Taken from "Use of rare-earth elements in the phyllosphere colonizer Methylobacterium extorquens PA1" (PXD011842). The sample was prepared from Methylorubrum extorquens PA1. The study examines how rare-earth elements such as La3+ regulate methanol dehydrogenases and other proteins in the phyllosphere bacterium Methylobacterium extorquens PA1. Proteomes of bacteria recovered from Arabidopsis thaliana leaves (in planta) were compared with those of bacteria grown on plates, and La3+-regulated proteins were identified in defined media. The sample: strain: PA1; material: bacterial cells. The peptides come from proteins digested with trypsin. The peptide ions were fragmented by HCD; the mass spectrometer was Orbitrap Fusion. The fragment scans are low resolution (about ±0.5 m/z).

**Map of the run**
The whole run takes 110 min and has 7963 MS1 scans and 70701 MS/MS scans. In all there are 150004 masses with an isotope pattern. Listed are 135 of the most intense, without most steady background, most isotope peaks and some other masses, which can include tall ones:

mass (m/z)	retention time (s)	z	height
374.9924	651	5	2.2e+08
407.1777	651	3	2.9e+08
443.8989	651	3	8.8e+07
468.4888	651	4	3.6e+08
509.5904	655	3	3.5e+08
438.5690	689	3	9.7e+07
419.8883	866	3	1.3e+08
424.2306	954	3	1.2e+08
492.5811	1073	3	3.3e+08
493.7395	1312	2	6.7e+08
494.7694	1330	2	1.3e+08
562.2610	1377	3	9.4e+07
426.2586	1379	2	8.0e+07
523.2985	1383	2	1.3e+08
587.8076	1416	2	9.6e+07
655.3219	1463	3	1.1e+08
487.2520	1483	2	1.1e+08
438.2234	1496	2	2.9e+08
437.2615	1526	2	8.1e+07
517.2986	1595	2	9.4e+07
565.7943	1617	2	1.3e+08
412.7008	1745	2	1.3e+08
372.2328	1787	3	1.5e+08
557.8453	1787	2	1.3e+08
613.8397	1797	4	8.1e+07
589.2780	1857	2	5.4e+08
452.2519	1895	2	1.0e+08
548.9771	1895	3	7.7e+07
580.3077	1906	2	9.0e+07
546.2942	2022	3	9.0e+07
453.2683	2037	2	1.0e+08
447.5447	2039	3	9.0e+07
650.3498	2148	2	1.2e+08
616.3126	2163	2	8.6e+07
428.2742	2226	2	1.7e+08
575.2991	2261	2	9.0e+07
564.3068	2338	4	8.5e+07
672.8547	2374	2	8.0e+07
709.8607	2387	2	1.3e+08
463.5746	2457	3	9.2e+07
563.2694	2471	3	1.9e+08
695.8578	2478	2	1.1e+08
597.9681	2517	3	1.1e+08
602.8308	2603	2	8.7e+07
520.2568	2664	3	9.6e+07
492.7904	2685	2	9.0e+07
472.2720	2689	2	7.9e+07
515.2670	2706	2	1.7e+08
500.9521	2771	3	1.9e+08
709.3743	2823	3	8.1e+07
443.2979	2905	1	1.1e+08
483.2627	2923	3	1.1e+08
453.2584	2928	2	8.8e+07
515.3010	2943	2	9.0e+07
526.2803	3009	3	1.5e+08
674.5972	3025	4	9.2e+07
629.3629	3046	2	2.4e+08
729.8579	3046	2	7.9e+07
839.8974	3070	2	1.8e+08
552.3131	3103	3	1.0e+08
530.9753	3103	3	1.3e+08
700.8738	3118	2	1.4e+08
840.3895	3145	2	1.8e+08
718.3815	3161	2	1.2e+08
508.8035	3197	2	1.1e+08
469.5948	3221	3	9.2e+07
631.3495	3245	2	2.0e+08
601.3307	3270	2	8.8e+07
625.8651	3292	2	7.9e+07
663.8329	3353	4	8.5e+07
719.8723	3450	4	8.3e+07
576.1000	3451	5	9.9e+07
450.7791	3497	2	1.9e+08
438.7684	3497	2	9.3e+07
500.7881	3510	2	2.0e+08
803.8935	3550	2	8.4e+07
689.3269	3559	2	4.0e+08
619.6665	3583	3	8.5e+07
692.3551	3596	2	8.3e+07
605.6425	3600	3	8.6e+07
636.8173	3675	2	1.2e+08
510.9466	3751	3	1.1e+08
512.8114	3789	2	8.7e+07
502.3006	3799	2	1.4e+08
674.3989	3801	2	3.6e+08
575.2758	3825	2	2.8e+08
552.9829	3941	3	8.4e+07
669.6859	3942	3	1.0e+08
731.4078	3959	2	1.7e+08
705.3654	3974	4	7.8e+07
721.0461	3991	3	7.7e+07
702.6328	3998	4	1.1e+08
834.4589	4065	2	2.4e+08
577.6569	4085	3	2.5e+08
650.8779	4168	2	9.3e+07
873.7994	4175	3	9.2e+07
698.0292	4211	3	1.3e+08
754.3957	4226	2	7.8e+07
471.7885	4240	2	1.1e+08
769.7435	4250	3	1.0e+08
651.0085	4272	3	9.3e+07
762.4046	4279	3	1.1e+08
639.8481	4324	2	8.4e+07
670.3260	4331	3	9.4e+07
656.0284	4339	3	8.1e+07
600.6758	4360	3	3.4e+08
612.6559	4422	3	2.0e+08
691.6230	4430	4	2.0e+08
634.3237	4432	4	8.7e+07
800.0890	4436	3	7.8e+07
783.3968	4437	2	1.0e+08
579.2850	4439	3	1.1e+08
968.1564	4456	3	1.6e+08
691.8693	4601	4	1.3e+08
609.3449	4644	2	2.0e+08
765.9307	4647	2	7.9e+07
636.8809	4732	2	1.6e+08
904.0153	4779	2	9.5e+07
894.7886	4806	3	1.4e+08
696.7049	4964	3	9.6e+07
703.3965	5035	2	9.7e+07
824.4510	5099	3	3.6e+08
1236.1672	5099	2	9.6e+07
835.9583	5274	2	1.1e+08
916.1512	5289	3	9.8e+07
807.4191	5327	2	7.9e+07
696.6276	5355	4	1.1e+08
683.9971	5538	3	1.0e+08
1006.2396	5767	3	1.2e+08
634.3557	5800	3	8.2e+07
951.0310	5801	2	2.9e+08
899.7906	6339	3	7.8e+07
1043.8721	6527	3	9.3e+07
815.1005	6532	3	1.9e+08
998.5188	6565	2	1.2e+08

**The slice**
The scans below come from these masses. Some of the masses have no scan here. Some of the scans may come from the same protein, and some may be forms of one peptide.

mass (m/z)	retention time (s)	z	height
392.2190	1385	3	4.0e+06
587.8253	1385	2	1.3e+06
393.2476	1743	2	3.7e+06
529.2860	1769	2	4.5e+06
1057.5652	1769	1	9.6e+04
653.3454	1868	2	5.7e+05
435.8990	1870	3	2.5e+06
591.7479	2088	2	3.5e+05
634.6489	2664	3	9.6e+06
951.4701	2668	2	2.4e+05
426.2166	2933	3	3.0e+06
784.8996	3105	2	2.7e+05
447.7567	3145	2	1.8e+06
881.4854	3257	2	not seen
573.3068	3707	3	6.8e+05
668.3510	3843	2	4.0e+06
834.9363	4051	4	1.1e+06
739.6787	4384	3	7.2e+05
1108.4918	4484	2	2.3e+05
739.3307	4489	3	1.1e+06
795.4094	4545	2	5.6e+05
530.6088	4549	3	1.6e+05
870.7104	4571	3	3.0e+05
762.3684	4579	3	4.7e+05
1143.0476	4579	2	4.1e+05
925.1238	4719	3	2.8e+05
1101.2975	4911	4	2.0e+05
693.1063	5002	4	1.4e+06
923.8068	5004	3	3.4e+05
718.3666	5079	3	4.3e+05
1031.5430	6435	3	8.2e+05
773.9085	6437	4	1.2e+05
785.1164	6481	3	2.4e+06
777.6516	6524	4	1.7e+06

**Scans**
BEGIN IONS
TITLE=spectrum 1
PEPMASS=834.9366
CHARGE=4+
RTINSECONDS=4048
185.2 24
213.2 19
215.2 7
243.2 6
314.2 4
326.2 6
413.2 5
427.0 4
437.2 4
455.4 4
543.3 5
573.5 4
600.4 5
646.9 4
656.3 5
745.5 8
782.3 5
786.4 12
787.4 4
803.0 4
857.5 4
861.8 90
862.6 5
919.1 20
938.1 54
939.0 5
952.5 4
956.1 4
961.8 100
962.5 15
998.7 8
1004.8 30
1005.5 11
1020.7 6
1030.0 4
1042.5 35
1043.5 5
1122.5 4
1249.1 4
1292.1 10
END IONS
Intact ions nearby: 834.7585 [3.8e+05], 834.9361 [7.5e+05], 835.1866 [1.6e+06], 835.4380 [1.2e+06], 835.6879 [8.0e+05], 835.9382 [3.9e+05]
Explained peaks: y5 = 573.5; y7 = 745.5; y20 2+ = 1030.0; y23 3+ = 786.4; y25 2+ = 1292.1; y25 3+ = 861.8; y28 3+ = 938.1; y29 3+ = 961.8; y30 3+ = 1004.8; y31 3+ = 1042.5; b2 = 213.2; b3 = 326.2; b4 = 455.4; y30-H2O 3+ = 998.7; a2 = 185.2; b18 2+ or y27 3+ = 919.1
Peptide matches: {"VILEAGGDPELANDRGQTPLAGAAFKGDADIVR": "highly likely, 90%"}
Source protein: Ankyrin repeat domain-containing protein (KEC54_22840, A0AAX3WF96, Methylorubrum extorquens)

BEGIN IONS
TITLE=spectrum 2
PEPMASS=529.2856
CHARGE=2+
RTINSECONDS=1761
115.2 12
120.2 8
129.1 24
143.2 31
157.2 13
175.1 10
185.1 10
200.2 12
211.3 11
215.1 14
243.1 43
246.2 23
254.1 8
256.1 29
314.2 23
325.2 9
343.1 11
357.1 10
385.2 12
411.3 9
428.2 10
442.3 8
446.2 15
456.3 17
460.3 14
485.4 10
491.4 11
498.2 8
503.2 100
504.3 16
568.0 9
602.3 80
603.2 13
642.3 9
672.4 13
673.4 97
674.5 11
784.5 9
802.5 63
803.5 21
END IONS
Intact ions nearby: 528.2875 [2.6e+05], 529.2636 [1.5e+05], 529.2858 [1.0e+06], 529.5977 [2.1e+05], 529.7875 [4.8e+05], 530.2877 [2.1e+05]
Explained peaks: y1 = 175.1; y2 = 246.2; y4 = 446.2; y5 = 503.2; y6 = 602.3; y7 = 673.4; y8 = 802.5; b2 = 143.2; b3 = 256.1; b4 = 385.2; b5 = 456.3; y1-H2O = 157.2; y5-H2O 2+ = 243.1; y8-H2O or a9 = 784.5; y5 13C = 504.3; y6 13C = 603.2; y7 13C = 674.5; y8 13C = 803.5
Peptide matches: {"AAIEAVGAEAR": "almost certain, 99%"}
Source protein: 6,7-dimethyl-8-ribityllumazine synthase (ribH, A9VYV8, Methylorubrum extorquens)

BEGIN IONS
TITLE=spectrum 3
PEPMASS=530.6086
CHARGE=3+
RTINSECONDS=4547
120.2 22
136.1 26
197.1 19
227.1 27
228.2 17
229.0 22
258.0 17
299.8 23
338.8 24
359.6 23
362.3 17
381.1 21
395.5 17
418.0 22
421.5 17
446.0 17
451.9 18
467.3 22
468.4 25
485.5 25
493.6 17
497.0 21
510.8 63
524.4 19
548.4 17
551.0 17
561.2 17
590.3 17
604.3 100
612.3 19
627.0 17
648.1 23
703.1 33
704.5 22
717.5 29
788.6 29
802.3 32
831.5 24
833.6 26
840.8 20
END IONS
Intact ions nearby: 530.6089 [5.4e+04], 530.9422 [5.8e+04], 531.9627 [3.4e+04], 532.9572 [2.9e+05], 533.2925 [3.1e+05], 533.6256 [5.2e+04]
Explained peaks: y5 = 604.3; y6 = 717.5; y7 = 788.6; y13 2+ = 703.1; b5 = 446.0; b6 = 561.2; b9 = 802.3; b11 2+ = 493.6; immonium Y = 136.1
Peptide matches: {"AGGPYDAAVALGC[+57.0215]VIR": "highly likely, 90%"}
Source protein: 6,7-dimethyl-8-ribityllumazine synthase (ribH, A9VYV8, Methylorubrum extorquens)

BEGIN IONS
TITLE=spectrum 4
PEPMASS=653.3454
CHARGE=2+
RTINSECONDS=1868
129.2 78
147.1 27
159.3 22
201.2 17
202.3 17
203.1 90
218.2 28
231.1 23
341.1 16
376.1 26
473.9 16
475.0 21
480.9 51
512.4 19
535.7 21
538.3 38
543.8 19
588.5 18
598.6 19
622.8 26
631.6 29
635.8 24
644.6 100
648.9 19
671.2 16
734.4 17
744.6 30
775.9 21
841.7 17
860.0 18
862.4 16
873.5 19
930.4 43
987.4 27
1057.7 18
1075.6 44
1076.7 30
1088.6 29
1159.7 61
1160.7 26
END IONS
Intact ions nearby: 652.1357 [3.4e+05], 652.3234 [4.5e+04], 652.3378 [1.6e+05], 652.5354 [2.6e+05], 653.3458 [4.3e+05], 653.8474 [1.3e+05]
Explained peaks: y1 = 147.1; y2 = 218.2; y4 = 376.1; y5 = 475.0; y6 = 588.5; y7 = 744.6; y9 2+ = 480.9; y10 = 1075.6; y10 2+ = 538.3; b2 = 231.1; b8 = 930.4; b9 = 987.4; b10 = 1088.6; b11 = 1159.7; y1-H2O = 129.2; y2-NH3 = 201.2; a2 = 203.1; prec-H2O 2+ = 644.6; y10 13C = 1076.7; b11 13C = 1160.7
Peptide matches: {"MVDTDRIVGTAK": "almost certain, 99%"}
Source protein: CsbD-like domain-containing protein (BK022_13120, A0A1S1P3S1, Methylorubrum extorquens)

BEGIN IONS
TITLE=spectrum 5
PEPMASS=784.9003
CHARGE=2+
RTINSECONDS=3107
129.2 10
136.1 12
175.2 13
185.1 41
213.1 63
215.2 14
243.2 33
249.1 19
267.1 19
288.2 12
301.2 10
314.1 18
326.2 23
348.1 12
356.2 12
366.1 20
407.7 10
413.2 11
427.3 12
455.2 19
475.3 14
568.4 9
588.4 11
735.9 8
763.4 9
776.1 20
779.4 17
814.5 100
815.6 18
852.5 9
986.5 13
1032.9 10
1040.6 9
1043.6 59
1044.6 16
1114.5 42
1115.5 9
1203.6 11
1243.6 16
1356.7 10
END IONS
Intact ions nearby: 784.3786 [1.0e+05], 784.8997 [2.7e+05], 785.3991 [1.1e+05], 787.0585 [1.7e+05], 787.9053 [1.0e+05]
Against scan 1, this peptide measures about 1767.93 Da lighter. Shared peaks include scan 1's b2, b3 and b4. Shifted by that mass, divided by the ion's charge: that scan's y25 2+ to 407.7 (y7 2+ here).
Explained peaks: y1 = 175.2; y4 = 475.3; y5 = 588.4; y7 = 814.5; y7 2+ = 407.7; y9 = 986.5; y10 = 1043.6; y11 = 1114.5; y12 = 1243.6; y13 = 1356.7; b2 = 213.1; b3 = 326.2; b4 = 455.2; b9 = 852.5; a2 = 185.1; a4 = 427.3; prec-H2O 2+ = 776.1; y7 13C = 815.6; y10 13C = 1044.6; y11 13C = 1115.5
Peptide matches: {"VILEAGGDPELANDR": "almost certain, 99%"}
Source protein: Ankyrin repeat domain-containing protein (KEC54_22840, A0AAX3WF96, Methylorubrum extorquens)

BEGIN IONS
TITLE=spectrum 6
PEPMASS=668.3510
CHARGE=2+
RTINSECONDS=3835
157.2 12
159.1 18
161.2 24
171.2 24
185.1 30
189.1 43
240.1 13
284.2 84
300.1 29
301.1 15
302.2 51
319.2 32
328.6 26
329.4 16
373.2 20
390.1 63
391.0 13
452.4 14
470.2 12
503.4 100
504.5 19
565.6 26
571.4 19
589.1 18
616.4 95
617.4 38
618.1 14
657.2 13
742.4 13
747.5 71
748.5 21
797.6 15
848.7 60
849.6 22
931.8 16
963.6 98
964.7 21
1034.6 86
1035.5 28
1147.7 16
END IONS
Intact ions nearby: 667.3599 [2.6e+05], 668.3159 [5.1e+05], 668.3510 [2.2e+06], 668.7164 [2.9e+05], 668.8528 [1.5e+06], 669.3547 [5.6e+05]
Explained peaks: y3 = 319.2; y4 = 390.1; y5 = 503.4; y6 = 616.4; y7 = 747.5; y8 = 848.7; y9 = 963.6; y10 = 1034.6; y11 = 1147.7; y12 2+ = 618.1; b2 = 189.1; b3 = 302.2; y1-H2O = 157.2; y11-H2O 2+ = 565.6; b2-H2O = 171.2; b3-H2O = 284.2; b5-H2O = 470.2; a2 = 161.2; b4 or y4-NH3 = 373.2; y4 13C = 391.0; y5 13C = 504.5; y6 13C = 617.4; y7 13C = 748.5; y8 13C = 849.6; y9 13C = 964.7; y10 13C = 1035.5
Peptide matches: {"TSLADTMIIASGR": "almost certain, 99%"}
Source protein: Ribosomal silencing factor RsfS (rsfS, A0AAX3WRM9, Methylorubrum extorquens)

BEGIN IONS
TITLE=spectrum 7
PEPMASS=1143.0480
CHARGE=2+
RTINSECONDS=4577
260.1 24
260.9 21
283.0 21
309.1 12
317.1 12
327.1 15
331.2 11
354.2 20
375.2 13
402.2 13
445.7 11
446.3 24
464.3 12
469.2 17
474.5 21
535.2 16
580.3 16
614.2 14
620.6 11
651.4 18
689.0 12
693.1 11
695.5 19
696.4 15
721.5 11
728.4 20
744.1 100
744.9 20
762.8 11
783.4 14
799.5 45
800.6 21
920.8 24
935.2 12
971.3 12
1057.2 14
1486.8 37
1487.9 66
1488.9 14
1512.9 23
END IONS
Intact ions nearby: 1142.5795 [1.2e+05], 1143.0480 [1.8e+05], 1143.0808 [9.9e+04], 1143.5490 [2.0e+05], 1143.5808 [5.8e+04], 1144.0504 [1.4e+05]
Explained peaks: y3 = 317.1; y4 = 464.3; y5 = 535.2; y13 2+ = 695.5; y14 = 1486.8; y14 2+ = 744.1; y18 2+ = 920.8; b2 = 260.1; b3 = 331.2; b4 = 446.3; b7 = 728.4; b8 = 799.5; b8 13C = 800.6
Peptide matches: {"MQADPNAAPPALDDETLAFAAR": "highly likely, 90%"}
Source protein: Ankyrin repeat domain-containing protein (KEC54_22840, A0AAX3WF96, Methylorubrum extorquens)

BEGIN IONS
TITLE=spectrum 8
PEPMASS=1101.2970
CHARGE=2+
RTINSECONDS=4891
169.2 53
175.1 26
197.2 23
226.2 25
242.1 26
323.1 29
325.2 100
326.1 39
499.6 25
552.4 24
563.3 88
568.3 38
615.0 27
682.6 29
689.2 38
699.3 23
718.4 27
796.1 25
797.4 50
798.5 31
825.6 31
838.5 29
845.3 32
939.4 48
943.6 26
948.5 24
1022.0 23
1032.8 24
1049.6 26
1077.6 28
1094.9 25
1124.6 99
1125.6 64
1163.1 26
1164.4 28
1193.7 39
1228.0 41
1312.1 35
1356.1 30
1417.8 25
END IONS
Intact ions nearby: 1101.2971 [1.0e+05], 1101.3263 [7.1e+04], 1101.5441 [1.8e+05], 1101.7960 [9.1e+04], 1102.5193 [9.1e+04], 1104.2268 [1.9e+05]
Explained peaks: none
Peptide matches: no peptide assigned

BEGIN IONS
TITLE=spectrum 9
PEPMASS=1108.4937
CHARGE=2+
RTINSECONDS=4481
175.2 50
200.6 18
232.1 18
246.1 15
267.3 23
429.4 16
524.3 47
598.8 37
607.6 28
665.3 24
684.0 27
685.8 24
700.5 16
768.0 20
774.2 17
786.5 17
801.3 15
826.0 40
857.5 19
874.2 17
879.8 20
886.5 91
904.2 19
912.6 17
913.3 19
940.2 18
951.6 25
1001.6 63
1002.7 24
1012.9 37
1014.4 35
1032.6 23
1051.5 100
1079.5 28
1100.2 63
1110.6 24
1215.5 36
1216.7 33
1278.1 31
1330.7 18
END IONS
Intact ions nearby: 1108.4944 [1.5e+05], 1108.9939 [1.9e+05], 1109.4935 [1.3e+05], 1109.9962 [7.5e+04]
Explained peaks: y1 = 175.2; y4 = 524.3; y11 = 1215.5; y12 = 1330.7; y19 2+ = 1051.5; b6 = 700.5; b8 = 886.5; b9 = 1001.6; b9 13C = 1002.7
Peptide matches: {"DTVRDIADDVGGYAEDAYDR": "highly likely, 90%"}
Source protein: CsbD-like domain-containing protein (BK022_13120, A0A1S1P3S1, Methylorubrum extorquens)

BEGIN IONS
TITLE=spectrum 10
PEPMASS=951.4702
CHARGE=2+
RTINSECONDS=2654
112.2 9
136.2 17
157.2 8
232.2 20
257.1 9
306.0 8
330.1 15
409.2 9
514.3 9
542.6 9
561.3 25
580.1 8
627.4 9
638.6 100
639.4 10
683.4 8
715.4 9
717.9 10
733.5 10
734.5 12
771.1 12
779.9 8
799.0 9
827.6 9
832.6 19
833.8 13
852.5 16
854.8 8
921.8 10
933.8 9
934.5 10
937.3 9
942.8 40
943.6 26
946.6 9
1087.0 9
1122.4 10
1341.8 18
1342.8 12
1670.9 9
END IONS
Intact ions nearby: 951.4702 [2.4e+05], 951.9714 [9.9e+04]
Explained peaks: y2 = 232.2; y5 = 561.3; y7 = 832.6; y12 2+ = 638.6; b3 = 257.1; b7 = 627.4; b14 = 1341.8; b17 = 1670.9; y1-H2O = 157.2; prec-H2O 2+ = 942.8; y7 13C = 833.8; b14 13C = 1342.8
Peptide matches: {"AQGVVGDALGSDRDSLEGR": "highly likely, 90%"}
Source protein: CsbD-like domain-containing protein (BK022_13120, A0A1S1P3S1, Methylorubrum extorquens)

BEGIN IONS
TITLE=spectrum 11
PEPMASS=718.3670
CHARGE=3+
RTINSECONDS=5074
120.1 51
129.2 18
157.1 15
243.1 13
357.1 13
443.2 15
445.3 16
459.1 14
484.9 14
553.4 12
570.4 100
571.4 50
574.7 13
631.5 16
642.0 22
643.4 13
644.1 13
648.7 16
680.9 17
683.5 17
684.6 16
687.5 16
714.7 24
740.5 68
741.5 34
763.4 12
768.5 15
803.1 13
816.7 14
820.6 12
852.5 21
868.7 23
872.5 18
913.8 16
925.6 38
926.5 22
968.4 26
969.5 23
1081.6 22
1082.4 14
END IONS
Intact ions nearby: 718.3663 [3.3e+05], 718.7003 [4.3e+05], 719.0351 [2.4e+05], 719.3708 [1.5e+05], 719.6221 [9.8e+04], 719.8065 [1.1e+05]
Explained peaks: y5 = 570.4; y6 = 683.5; y7 = 740.5; y9 = 925.6; b7 = 768.5; b9 = 968.4; b9 2+ = 484.9; b10 = 1081.6; b12 2+ = 643.4; y1-H2O = 157.1; y5-NH3 = 553.4; immonium F = 120.1; y5 13C = 571.4; y7 13C = 741.5; y9 13C = 926.5
Peptide matches: {"MGHAEELAELFGQGLPANLR": "highly likely, 90%"}
Source protein: Ankyrin repeat domain-containing protein (KEC54_22840, A0AAX3WF96, Methylorubrum extorquens)

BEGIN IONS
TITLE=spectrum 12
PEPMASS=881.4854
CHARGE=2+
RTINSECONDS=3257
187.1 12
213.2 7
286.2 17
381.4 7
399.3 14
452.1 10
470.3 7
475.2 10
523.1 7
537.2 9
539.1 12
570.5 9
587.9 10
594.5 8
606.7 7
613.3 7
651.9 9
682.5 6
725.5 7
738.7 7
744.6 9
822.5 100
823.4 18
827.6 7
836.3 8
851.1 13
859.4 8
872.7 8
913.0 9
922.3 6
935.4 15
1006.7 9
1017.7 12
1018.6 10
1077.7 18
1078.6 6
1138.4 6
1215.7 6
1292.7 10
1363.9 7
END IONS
Explained peaks: y5 = 475.2; y7 = 725.5; y8 = 822.5; y9 = 935.4; y10 = 1006.7; y11 = 1077.7; y13 = 1292.7; y14 = 1363.9; y14 2+ = 682.5; b2 = 187.1; b3 = 286.2; b4 = 399.3; b5 = 470.3; b9 = 827.6; b12 2+ = 587.9; y12-H2O 2+ = 594.5; b4-H2O = 381.4; prec-H2O 2+ = 872.7; y8 13C = 823.4; y11 13C = 1078.6
Peptide matches: {"SVVLASQAAIPHLGEGGR": "almost certain, 99%"}
Source protein: Putative short-chain dehydrogenase/reductase SDR (TK0001_2285, A0A2N9ANE0, Methylorubrum extorquens)

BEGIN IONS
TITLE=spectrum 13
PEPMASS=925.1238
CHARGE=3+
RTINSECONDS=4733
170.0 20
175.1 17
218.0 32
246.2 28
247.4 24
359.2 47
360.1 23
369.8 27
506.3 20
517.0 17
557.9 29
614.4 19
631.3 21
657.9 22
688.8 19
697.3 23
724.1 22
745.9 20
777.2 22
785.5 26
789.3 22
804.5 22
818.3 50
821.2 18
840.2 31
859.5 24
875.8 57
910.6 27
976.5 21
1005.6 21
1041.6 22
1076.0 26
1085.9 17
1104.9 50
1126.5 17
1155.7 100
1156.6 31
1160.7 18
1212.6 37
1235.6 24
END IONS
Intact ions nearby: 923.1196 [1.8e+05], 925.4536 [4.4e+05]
Explained peaks: none
Peptide matches: not identified

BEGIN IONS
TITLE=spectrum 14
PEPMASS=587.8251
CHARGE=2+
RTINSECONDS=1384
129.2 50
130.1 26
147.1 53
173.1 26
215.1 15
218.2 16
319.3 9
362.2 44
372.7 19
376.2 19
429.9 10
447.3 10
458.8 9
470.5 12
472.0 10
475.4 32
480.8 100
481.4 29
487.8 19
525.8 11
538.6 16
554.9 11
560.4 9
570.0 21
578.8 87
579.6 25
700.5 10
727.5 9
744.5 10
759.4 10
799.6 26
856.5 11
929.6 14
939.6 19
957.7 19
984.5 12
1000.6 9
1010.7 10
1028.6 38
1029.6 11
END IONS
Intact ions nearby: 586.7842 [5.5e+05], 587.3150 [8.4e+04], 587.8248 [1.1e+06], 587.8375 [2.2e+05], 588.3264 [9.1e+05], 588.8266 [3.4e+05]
Relative to scan 4, this peptide measures about 131.04 Da lighter. Shared peaks include that scan's y1, y2, y4, y5, y7, y9 2+ and y10 2+. Shifted by that mass: scan 4's b8 to 799.6 (b7 here), b9 to 856.5 (b8 here), b10 to 957.7 (b9 here), b11 to 1028.6 (b10 here).
Explained peaks: y1 = 147.1; y2 = 218.2; y3 = 319.3; y4 = 376.2; y5 = 475.4; y7 = 744.5; y7 2+ = 372.7; y9 2+ = 480.8; y10 2+ = 538.6; b2 = 215.1; b6 = 700.5; b7 = 799.6; b8 = 856.5; b9 = 957.7; b10 = 1028.6; y1-H2O = 129.2; y7-NH3 = 727.5; b9-H2O = 939.6; b10-H2O = 1010.7; a9 = 929.6; a10 = 1000.6; prec-H2O 2+ = 578.8; b10 13C = 1029.6
Peptide matches: {"VDTDRIVGTAK": "almost certain, 99%"}
Source protein: CsbD-like domain-containing protein (BK022_13120, A0A1S1P3S1, Methylorubrum extorquens)

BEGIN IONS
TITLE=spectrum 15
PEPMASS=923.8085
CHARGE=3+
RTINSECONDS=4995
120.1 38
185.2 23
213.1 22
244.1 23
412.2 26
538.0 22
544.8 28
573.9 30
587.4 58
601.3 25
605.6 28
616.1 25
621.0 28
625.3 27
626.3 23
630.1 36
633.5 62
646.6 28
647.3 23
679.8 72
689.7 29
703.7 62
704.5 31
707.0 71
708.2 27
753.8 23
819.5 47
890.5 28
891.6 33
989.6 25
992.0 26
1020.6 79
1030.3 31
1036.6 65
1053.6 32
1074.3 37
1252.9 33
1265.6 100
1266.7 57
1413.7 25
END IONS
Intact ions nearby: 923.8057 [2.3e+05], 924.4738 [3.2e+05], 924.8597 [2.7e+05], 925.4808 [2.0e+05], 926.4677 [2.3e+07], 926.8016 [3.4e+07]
Explained peaks: y7 = 819.5; y8 = 890.5; y9 = 1053.6; y11 = 1265.6; y11 2+ = 633.5; y12 2+ = 707.0; b5 = 646.6; b8 = 989.6; b10 2+ = 601.3; b11 2+ = 630.1; b12 2+ = 679.8; b19 3+ = 703.7; immonium F = 120.1; y11 13C = 1266.7
Peptide matches: {"FRDVKDLDIVGVFPDYASAQTAWR": "highly likely, 90%"}
Source protein: DUF4170 domain-containing protein (BK022_12385, A0A1S1P095, Methylorubrum extorquens)

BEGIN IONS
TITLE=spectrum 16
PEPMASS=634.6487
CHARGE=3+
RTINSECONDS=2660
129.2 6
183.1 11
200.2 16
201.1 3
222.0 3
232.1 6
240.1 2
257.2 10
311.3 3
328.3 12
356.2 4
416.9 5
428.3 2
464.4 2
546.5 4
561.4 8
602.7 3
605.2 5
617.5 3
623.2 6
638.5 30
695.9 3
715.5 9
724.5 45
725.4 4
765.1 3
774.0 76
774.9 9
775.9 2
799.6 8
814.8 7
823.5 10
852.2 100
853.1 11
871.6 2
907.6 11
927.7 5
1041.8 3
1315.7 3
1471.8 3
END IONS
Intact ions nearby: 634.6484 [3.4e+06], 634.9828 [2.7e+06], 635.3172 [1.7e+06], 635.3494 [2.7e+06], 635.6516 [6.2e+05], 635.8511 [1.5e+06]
Same neutral mass as scan 10, at another charge and at about the same time. Shared peaks include that scan's b3, y2, y5 and y12 2+.
Explained peaks: y2 = 232.1; y5 = 561.4; y7 2+ = 416.9; y10 2+ = 546.5; y11 2+ = 602.7; y12 2+ = 638.5; y13 2+ = 695.9; y13 3+ = 464.4; y14 2+ = 724.5; y15 2+ = 774.0; y16 2+ = 823.5; y17 2+ = 852.2; b2 = 200.2; b3 = 257.2; b3 2+ = 129.2; b4 = 356.2; y15-H2O 2+ = 765.1; y18-NH3 2+ = 907.6; b2-NH3 = 183.1; b3-NH3 = 240.1; a4 = 328.3
Peptide matches: {"AQGVVGDALGSDRDSLEGR": "almost certain, 99%"}
Source protein: CsbD-like domain-containing protein (BK022_13120, A0A1S1P3S1, Methylorubrum extorquens)

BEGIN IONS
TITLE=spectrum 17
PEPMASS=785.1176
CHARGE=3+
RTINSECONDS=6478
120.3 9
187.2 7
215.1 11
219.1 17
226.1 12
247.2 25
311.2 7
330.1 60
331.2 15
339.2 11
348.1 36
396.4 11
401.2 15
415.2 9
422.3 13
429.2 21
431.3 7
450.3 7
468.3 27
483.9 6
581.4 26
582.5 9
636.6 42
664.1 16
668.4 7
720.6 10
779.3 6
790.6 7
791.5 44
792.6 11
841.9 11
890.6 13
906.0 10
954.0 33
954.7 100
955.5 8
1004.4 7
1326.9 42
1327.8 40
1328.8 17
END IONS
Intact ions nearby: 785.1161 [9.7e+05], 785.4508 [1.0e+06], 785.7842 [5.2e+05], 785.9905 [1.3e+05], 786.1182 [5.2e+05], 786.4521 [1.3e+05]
Explained peaks: y4 = 431.3; y6 2+ = 339.2; y7 = 790.6; y13 = 1326.9; y13 2+ = 664.1; y14 2+ = 720.6; y16 2+ = 841.9; y18 2+ = 906.0; y19 2+ = 954.0; y19 3+ = 636.6; b2 = 247.2; b3 = 348.1; b3-H2O = 330.1; b4-H2O = 429.2; a2 = 219.1; prec-H2O 3+ = 779.3; immonium F = 120.3; y13 13C = 1327.8
Peptide matches: {"VFTVPGALEIPAAIAILMDAGRK": "highly likely, 90%"}
Source protein: 6,7-dimethyl-8-ribityllumazine synthase (ribH, A9VYV8, Methylorubrum extorquens)

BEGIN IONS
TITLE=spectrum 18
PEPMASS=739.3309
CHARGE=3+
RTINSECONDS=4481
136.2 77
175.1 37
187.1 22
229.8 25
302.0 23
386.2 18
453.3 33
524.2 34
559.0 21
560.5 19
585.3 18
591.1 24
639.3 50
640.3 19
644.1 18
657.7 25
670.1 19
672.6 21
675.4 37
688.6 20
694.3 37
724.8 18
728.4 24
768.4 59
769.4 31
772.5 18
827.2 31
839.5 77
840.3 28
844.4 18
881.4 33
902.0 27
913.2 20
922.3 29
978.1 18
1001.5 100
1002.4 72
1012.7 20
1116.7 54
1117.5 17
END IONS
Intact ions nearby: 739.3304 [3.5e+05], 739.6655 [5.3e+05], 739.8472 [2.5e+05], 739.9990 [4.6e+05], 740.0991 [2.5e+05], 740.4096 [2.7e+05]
The same neutral mass as scan 9, in a different charge state and at about the same time. Shared peaks include that scan's b9, y1 and y4.
Explained peaks: y1 = 175.1; y3 = 453.3; y4 = 524.2; y5 = 639.3; y6 = 768.4; y7 = 839.5; y10 = 1116.7; y10 2+ = 559.0; b7 2+ = 386.2; b9 = 1001.5; b14 2+ = 724.8; b19-H2O 2+ = 1012.7; immonium Y = 136.2; y5 13C = 640.3; y6 13C = 769.4; y7 13C = 840.3; y10 13C = 1117.5
Peptide matches: {"DTVRDIADDVGGYAEDAYDR": "almost certain, 99%"}
Source protein: CsbD-like domain-containing protein (BK022_13120, A0A1S1P3S1, Methylorubrum extorquens)

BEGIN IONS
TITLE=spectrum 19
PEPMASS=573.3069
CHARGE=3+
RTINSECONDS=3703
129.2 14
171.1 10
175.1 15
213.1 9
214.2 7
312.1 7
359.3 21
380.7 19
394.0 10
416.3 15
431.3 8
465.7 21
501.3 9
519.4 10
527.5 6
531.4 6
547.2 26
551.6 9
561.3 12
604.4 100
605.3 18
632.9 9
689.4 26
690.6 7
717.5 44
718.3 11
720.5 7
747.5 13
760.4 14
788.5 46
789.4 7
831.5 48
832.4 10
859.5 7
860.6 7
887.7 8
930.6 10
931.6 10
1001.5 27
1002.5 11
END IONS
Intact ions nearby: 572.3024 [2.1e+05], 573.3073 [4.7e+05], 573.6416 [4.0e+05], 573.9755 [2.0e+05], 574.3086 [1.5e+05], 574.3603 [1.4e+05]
Compared with scan 3, the neutral mass is about 128.09 Da heavier. Recurring here: that scan's y5, y6 and y7. Shifted by that mass: that scan's b6 to 689.4 (b7 here), b9 to 930.6 (b10 here).
Explained peaks: y1 = 175.1; y5 = 604.4; y6 = 717.5; y6 2+ = 359.3; y7 = 788.5; y8 = 887.7; b3 2+ = 129.2; b7 = 689.4; b8 = 760.4; b8 2+ = 380.7; b9 = 831.5; b9 2+ = 416.3; b10 = 930.6; b10 2+ = 465.7; b11 = 1001.5; b11 2+ = 501.3; y5 13C = 605.3; y6 13C = 718.3; y7 13C = 789.4; b9 13C = 832.4; b11 13C = 1002.5
Peptide matches: {"KAGGPYDAAVALGC[+57.0215]VIR": "almost certain, 99%"}
Source protein: 6,7-dimethyl-8-ribityllumazine synthase (ribH, A9VYV8, Methylorubrum extorquens)

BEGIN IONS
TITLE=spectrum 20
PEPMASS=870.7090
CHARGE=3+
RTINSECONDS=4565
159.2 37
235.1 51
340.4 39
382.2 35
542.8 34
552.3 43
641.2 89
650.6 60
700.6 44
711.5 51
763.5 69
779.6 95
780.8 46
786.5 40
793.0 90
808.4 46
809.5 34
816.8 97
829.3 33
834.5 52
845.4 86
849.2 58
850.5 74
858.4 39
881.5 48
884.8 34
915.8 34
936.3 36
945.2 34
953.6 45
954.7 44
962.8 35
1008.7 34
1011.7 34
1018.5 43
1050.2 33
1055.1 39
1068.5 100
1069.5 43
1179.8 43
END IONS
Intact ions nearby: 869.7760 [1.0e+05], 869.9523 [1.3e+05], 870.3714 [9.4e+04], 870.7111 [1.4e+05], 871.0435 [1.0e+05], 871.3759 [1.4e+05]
Explained peaks: none
Peptide matches: unidentified

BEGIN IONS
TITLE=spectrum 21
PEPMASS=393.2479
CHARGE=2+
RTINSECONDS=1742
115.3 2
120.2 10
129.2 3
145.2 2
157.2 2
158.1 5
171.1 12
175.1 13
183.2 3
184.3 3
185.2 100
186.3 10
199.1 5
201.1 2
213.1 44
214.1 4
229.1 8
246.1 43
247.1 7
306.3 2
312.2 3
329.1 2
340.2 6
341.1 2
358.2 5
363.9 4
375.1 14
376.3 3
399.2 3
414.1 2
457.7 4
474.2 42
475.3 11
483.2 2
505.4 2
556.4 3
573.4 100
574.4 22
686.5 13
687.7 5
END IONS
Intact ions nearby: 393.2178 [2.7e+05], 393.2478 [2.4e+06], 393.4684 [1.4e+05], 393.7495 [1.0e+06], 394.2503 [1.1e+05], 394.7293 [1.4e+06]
Explained peaks: y1 = 175.1; y2 = 246.1; y3 = 375.1; y4 = 474.2; y5 = 573.4; y6 = 686.5; b2 = 213.1; b3 = 312.2; y1-H2O = 157.2; y1-NH3 = 158.1; y2-NH3 = 229.1; y3-NH3 = 358.2; a2 = 185.2; y3 13C = 376.3; y4 13C = 475.3; y5 13C = 574.4; y6 13C = 687.7
Peptide matches: {"VLVVEAR": "highly likely, 90%", "VIVDLAR": "less likely, 5%"}
More than one sequence is compatible with the scan.
Source protein: 6,7-dimethyl-8-ribityllumazine synthase (ribH, A9VYV8, Methylorubrum extorquens)

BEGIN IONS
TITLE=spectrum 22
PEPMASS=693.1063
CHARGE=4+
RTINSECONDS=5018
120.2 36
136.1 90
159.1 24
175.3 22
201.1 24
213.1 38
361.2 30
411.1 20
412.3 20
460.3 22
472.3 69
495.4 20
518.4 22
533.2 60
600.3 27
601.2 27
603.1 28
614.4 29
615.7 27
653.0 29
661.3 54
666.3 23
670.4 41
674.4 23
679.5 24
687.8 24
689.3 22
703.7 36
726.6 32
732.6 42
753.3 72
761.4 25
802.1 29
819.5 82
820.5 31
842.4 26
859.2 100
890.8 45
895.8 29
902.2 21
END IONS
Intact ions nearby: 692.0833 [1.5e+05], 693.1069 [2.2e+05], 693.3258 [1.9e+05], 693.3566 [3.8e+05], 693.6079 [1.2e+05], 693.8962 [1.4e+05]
Same neutral mass as scan 15, at another charge and at about the same time. Recurring here: that scan's b12 2+, b19 3+ and y7.
Explained peaks: y1 = 175.3; y2 = 361.2; y4 = 533.2; y5 = 661.3; y6 = 732.6; y7 = 819.5; b4 = 518.4; b6 = 761.4; b8 2+ = 495.4; b12 2+ = 679.5; b13 2+ = 753.3; b15 2+ = 859.2; b19 3+ = 703.7; b12-H2O 2+ = 670.4; y16 2+ or y8 = 890.8; immonium F = 120.2; immonium Y = 136.1; immonium W = 159.1; y7 13C = 820.5
Peptide matches: {"FRDVKDLDIVGVFPDYASAQTAWR": "almost certain, 99%"}
Source protein: DUF4170 domain-containing protein (BK022_12385, A0A1S1P095, Methylorubrum extorquens)

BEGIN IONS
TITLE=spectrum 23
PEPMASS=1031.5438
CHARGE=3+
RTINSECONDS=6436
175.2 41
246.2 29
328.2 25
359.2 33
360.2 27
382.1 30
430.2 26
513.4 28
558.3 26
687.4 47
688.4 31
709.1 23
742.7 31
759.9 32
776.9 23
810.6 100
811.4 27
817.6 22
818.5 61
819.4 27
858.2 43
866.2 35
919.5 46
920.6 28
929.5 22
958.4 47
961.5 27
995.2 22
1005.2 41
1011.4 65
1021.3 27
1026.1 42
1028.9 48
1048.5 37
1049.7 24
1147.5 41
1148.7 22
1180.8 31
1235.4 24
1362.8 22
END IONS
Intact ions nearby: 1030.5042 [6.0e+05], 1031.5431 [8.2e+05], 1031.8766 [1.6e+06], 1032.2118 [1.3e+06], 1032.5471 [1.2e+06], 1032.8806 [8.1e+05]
Explained peaks: y1 = 175.2; y2 = 246.2; y3 = 359.2; y4 = 430.2; y5 = 558.3; y6 = 687.4; y7 = 818.5; y8 = 919.5; y9 = 1048.5; y10 = 1147.5; b11 = 1180.8; a13 = 1362.8; y7 13C = 819.4; y8 13C = 920.6; y9 13C = 1049.7
Peptide matches: {"ALMDLSVAEHLPLGNGILTVETMEQALAR": "highly likely, 90%"}
Source protein: 6,7-dimethyl-8-ribityllumazine synthase (ribH, A9VYV8, Methylorubrum extorquens)

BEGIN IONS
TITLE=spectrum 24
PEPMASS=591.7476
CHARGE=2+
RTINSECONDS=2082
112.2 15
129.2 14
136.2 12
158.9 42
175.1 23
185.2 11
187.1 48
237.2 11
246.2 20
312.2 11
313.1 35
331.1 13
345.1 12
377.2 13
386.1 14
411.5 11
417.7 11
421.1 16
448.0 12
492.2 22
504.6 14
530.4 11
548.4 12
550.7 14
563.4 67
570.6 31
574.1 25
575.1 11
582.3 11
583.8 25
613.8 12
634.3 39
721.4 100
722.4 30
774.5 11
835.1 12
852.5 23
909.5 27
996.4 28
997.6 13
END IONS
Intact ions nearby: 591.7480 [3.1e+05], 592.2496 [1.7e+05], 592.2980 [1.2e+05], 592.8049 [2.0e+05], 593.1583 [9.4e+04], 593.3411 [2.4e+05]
Explained peaks: y1 = 175.1; y3 = 377.2; y4 = 492.2; y5 = 563.4; y6 = 634.3; y7 = 721.4; y8 = 852.5; y9 = 909.5; y10 = 996.4; b2 = 187.1; b4 = 331.1; b4-H2O = 313.1; a2 = 158.9; y2 or a3 = 246.2; y7 13C = 722.4
Peptide matches: {"DASGMSAADMAR": "almost certain, 99%"}
Source protein: Ankyrin repeat domain-containing protein (KEC54_22840, A0AAX3WF96, Methylorubrum extorquens)

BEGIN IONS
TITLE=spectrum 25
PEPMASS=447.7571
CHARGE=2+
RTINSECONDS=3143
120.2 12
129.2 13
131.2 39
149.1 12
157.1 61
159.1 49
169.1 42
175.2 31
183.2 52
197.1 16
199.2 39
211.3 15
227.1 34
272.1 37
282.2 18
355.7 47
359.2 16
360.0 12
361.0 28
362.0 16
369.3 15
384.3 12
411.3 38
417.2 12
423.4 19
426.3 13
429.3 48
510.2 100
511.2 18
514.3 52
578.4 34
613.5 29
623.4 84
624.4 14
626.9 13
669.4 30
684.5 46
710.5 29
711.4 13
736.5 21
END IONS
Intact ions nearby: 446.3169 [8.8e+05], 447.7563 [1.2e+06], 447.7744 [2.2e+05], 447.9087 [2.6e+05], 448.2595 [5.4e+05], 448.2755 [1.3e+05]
Explained peaks: y1 = 175.2; y3 = 423.4; y4 = 510.2; y5 = 623.4; y6 = 736.5; b2 = 159.1; b3 = 272.1; y1-H2O = 157.1; a2 = 131.2; immonium F = 120.2; y4 13C = 511.2; y5 13C = 624.4
Peptide matches: {"SALLSFTR": "almost certain, 99%"}
Source protein: Putative short-chain dehydrogenase/reductase SDR (TK0001_2285, A0A2N9ANE0, Methylorubrum extorquens)

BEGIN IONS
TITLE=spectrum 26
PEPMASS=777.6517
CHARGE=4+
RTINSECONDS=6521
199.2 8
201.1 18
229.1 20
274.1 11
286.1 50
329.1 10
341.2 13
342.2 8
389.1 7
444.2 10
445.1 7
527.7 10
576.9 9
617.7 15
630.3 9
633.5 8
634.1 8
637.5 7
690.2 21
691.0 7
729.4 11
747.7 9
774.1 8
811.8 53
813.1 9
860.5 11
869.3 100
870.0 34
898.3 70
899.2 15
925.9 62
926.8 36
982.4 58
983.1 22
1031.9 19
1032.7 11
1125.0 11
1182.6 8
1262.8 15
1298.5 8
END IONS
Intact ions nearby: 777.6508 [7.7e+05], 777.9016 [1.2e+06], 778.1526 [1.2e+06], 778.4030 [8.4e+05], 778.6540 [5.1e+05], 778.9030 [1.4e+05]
Explained peaks: y2 = 274.1; y9 2+ = 576.9; y10 2+ = 633.5; y11 2+ = 690.2; y12 2+ = 747.7; y14 2+ = 811.8; y15 2+ = 869.3; y16 2+ = 925.9; y16 3+ = 617.7; y17 2+ = 982.4; y18 2+ = 1031.9; y19 2+ = 1125.0; y20 2+ = 1182.6; b2 = 229.1; b3 = 286.1; b23 3+ = 870.0; a2 = 201.1; a4 = 389.1
Peptide matches: {"VEGMPAC[+57.0215]DWVLIDAGDILVHIFRPEVR": "almost certain, 99%"}
Source protein: Ribosomal silencing factor RsfS (rsfS, A0AAX3WRM9, Methylorubrum extorquens)

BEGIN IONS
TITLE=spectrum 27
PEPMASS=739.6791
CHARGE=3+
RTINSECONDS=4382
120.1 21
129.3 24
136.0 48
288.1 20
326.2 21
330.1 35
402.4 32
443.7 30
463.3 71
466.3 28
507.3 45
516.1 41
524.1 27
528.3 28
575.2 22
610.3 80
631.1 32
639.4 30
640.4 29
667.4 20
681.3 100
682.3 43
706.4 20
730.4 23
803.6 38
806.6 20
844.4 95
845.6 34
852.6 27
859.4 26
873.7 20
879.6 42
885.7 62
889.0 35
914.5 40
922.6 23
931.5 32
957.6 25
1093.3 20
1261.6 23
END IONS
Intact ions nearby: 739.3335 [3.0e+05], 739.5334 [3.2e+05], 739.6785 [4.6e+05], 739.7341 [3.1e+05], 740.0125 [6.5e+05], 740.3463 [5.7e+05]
Explained peaks: y3 = 463.3; y4 = 610.3; y5 = 681.3; y6 = 844.4; y7 = 957.6; b7 = 803.6; b7 2+ = 402.4; b8 = 931.5; b8 2+ = 466.3; b9 2+ = 516.1; b11 2+ = 631.1; b8-NH3 = 914.5; immonium F = 120.1; immonium Y = 136.0; y5 13C = 682.3; y6 13C = 845.6
Peptide matches: {"NFGHLAYQVDDIYAFC[+57.0215]QR": "almost certain, 99%"}
Source protein: Lactoylglutathione lyase (BK022_19725, A0A1S1P438, Methylorubrum extorquens)

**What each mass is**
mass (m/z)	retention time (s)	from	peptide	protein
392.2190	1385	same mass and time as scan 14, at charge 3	VDTDRIVGTAK	CsbD-like domain-containing protein (A0A1S1P3S1)
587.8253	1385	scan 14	VDTDRIVGTAK	CsbD-like domain-containing protein (A0A1S1P3S1)
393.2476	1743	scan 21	VLVVEAR	ribH
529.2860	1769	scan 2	AAIEAVGAEAR	ribH
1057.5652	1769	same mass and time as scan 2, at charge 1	AAIEAVGAEAR	ribH
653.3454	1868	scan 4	MVDTDRIVGTAK	CsbD-like domain-containing protein (A0A1S1P3S1)
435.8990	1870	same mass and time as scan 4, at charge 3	MVDTDRIVGTAK	CsbD-like domain-containing protein (A0A1S1P3S1)
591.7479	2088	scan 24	DASGMSAADMAR	Ankyrin repeat domain-containing protein (A0AAX3WF96)
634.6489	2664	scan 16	AQGVVGDALGSDRDSLEGR	CsbD-like domain-containing protein (A0A1S1P3S1)
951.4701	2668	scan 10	AQGVVGDALGSDRDSLEGR	CsbD-like domain-containing protein (A0A1S1P3S1)
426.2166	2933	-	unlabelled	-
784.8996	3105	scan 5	VILEAGGDPELANDR	Ankyrin repeat domain-containing protein (A0AAX3WF96)
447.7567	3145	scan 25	SALLSFTR	Putative short-chain dehydrogenase/reductase SDR (A0A2N9ANE0)
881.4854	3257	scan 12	SVVLASQAAIPHLGEGGR	Putative short-chain dehydrogenase/reductase SDR (A0A2N9ANE0)
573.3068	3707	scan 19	KAGGPYDAAVALGC[+57.0215]VIR	ribH
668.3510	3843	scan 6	TSLADTMIIASGR	rsfS
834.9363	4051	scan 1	VILEAGGDPELANDRGQTPLAGAAFKGDADIVR	Ankyrin repeat domain-containing protein (A0AAX3WF96)
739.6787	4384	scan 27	NFGHLAYQVDDIYAFC[+57.0215]QR	Lactoylglutathione lyase (A0A1S1P438)
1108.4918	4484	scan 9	DTVRDIADDVGGYAEDAYDR	CsbD-like domain-containing protein (A0A1S1P3S1)
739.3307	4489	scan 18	DTVRDIADDVGGYAEDAYDR	CsbD-like domain-containing protein (A0A1S1P3S1)
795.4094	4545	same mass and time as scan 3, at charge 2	AGGPYDAAVALGC[+57.0215]VIR	ribH
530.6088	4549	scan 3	AGGPYDAAVALGC[+57.0215]VIR	ribH
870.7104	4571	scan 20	unlabelled	-
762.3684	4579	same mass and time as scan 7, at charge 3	MQADPNAAPPALDDETLAFAAR	Ankyrin repeat domain-containing protein (A0AAX3WF96)
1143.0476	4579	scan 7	MQADPNAAPPALDDETLAFAAR	Ankyrin repeat domain-containing protein (A0AAX3WF96)
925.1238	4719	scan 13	unlabelled	-
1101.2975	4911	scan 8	unlabelled	-
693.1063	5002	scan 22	FRDVKDLDIVGVFPDYASAQTAWR	DUF4170 domain-containing protein (A0A1S1P095)
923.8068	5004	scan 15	FRDVKDLDIVGVFPDYASAQTAWR	DUF4170 domain-containing protein (A0A1S1P095)
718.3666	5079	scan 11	MGHAEELAELFGQGLPANLR	Ankyrin repeat domain-containing protein (A0AAX3WF96)
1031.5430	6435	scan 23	ALMDLSVAEHLPLGNGILTVETMEQALAR	ribH
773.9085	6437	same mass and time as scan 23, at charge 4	ALMDLSVAEHLPLGNGILTVETMEQALAR	ribH
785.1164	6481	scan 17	VFTVPGALEIPAAIAILMDAGRK	ribH
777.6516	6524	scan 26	VEGMPAC[+57.0215]DWVLIDAGDILVHIFRPEVR	rsfS

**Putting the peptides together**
- Scans 1, 5, 7, 11 and 24: 5 peptides of Ankyrin repeat domain-containing protein (KEC54_22840, A0AAX3WF96, Methylorubrum extorquens). These scans cover residues 1-22, 29-48, 70-102 and 148-159 of its 180 residues.
- Scans 2, 3, 17, 19, 21 and 23: 6 peptides of 6,7-dimethyl-8-ribityllumazine synthase (ribH, A9VYV8, Methylorubrum extorquens). These scans cover residues 27-33, 48-97 and 113-141 of its 173 residues.
- Scans 4, 9, 10, 14, 16 and 18: 4 peptides of CsbD-like domain-containing protein (BK022_13120, A0A1S1P3S1, Methylorubrum extorquens). These scans cover residues 1-12, 18-36 and 53-72 of its 118 residues.
- Scans 6 and 26: 2 peptides of Ribosomal silencing factor RsfS (rsfS, A0AAX3WRM9, Methylorubrum extorquens). These scans cover residues 43-55 and 81-107 of its 128 residues.
- Scans 12 and 25: 2 peptides of Putative short-chain dehydrogenase/reductase SDR (TK0001_2285, A0A2N9ANE0, Methylorubrum extorquens). These scans cover residues 118-135 and 160-167 of its 246 residues.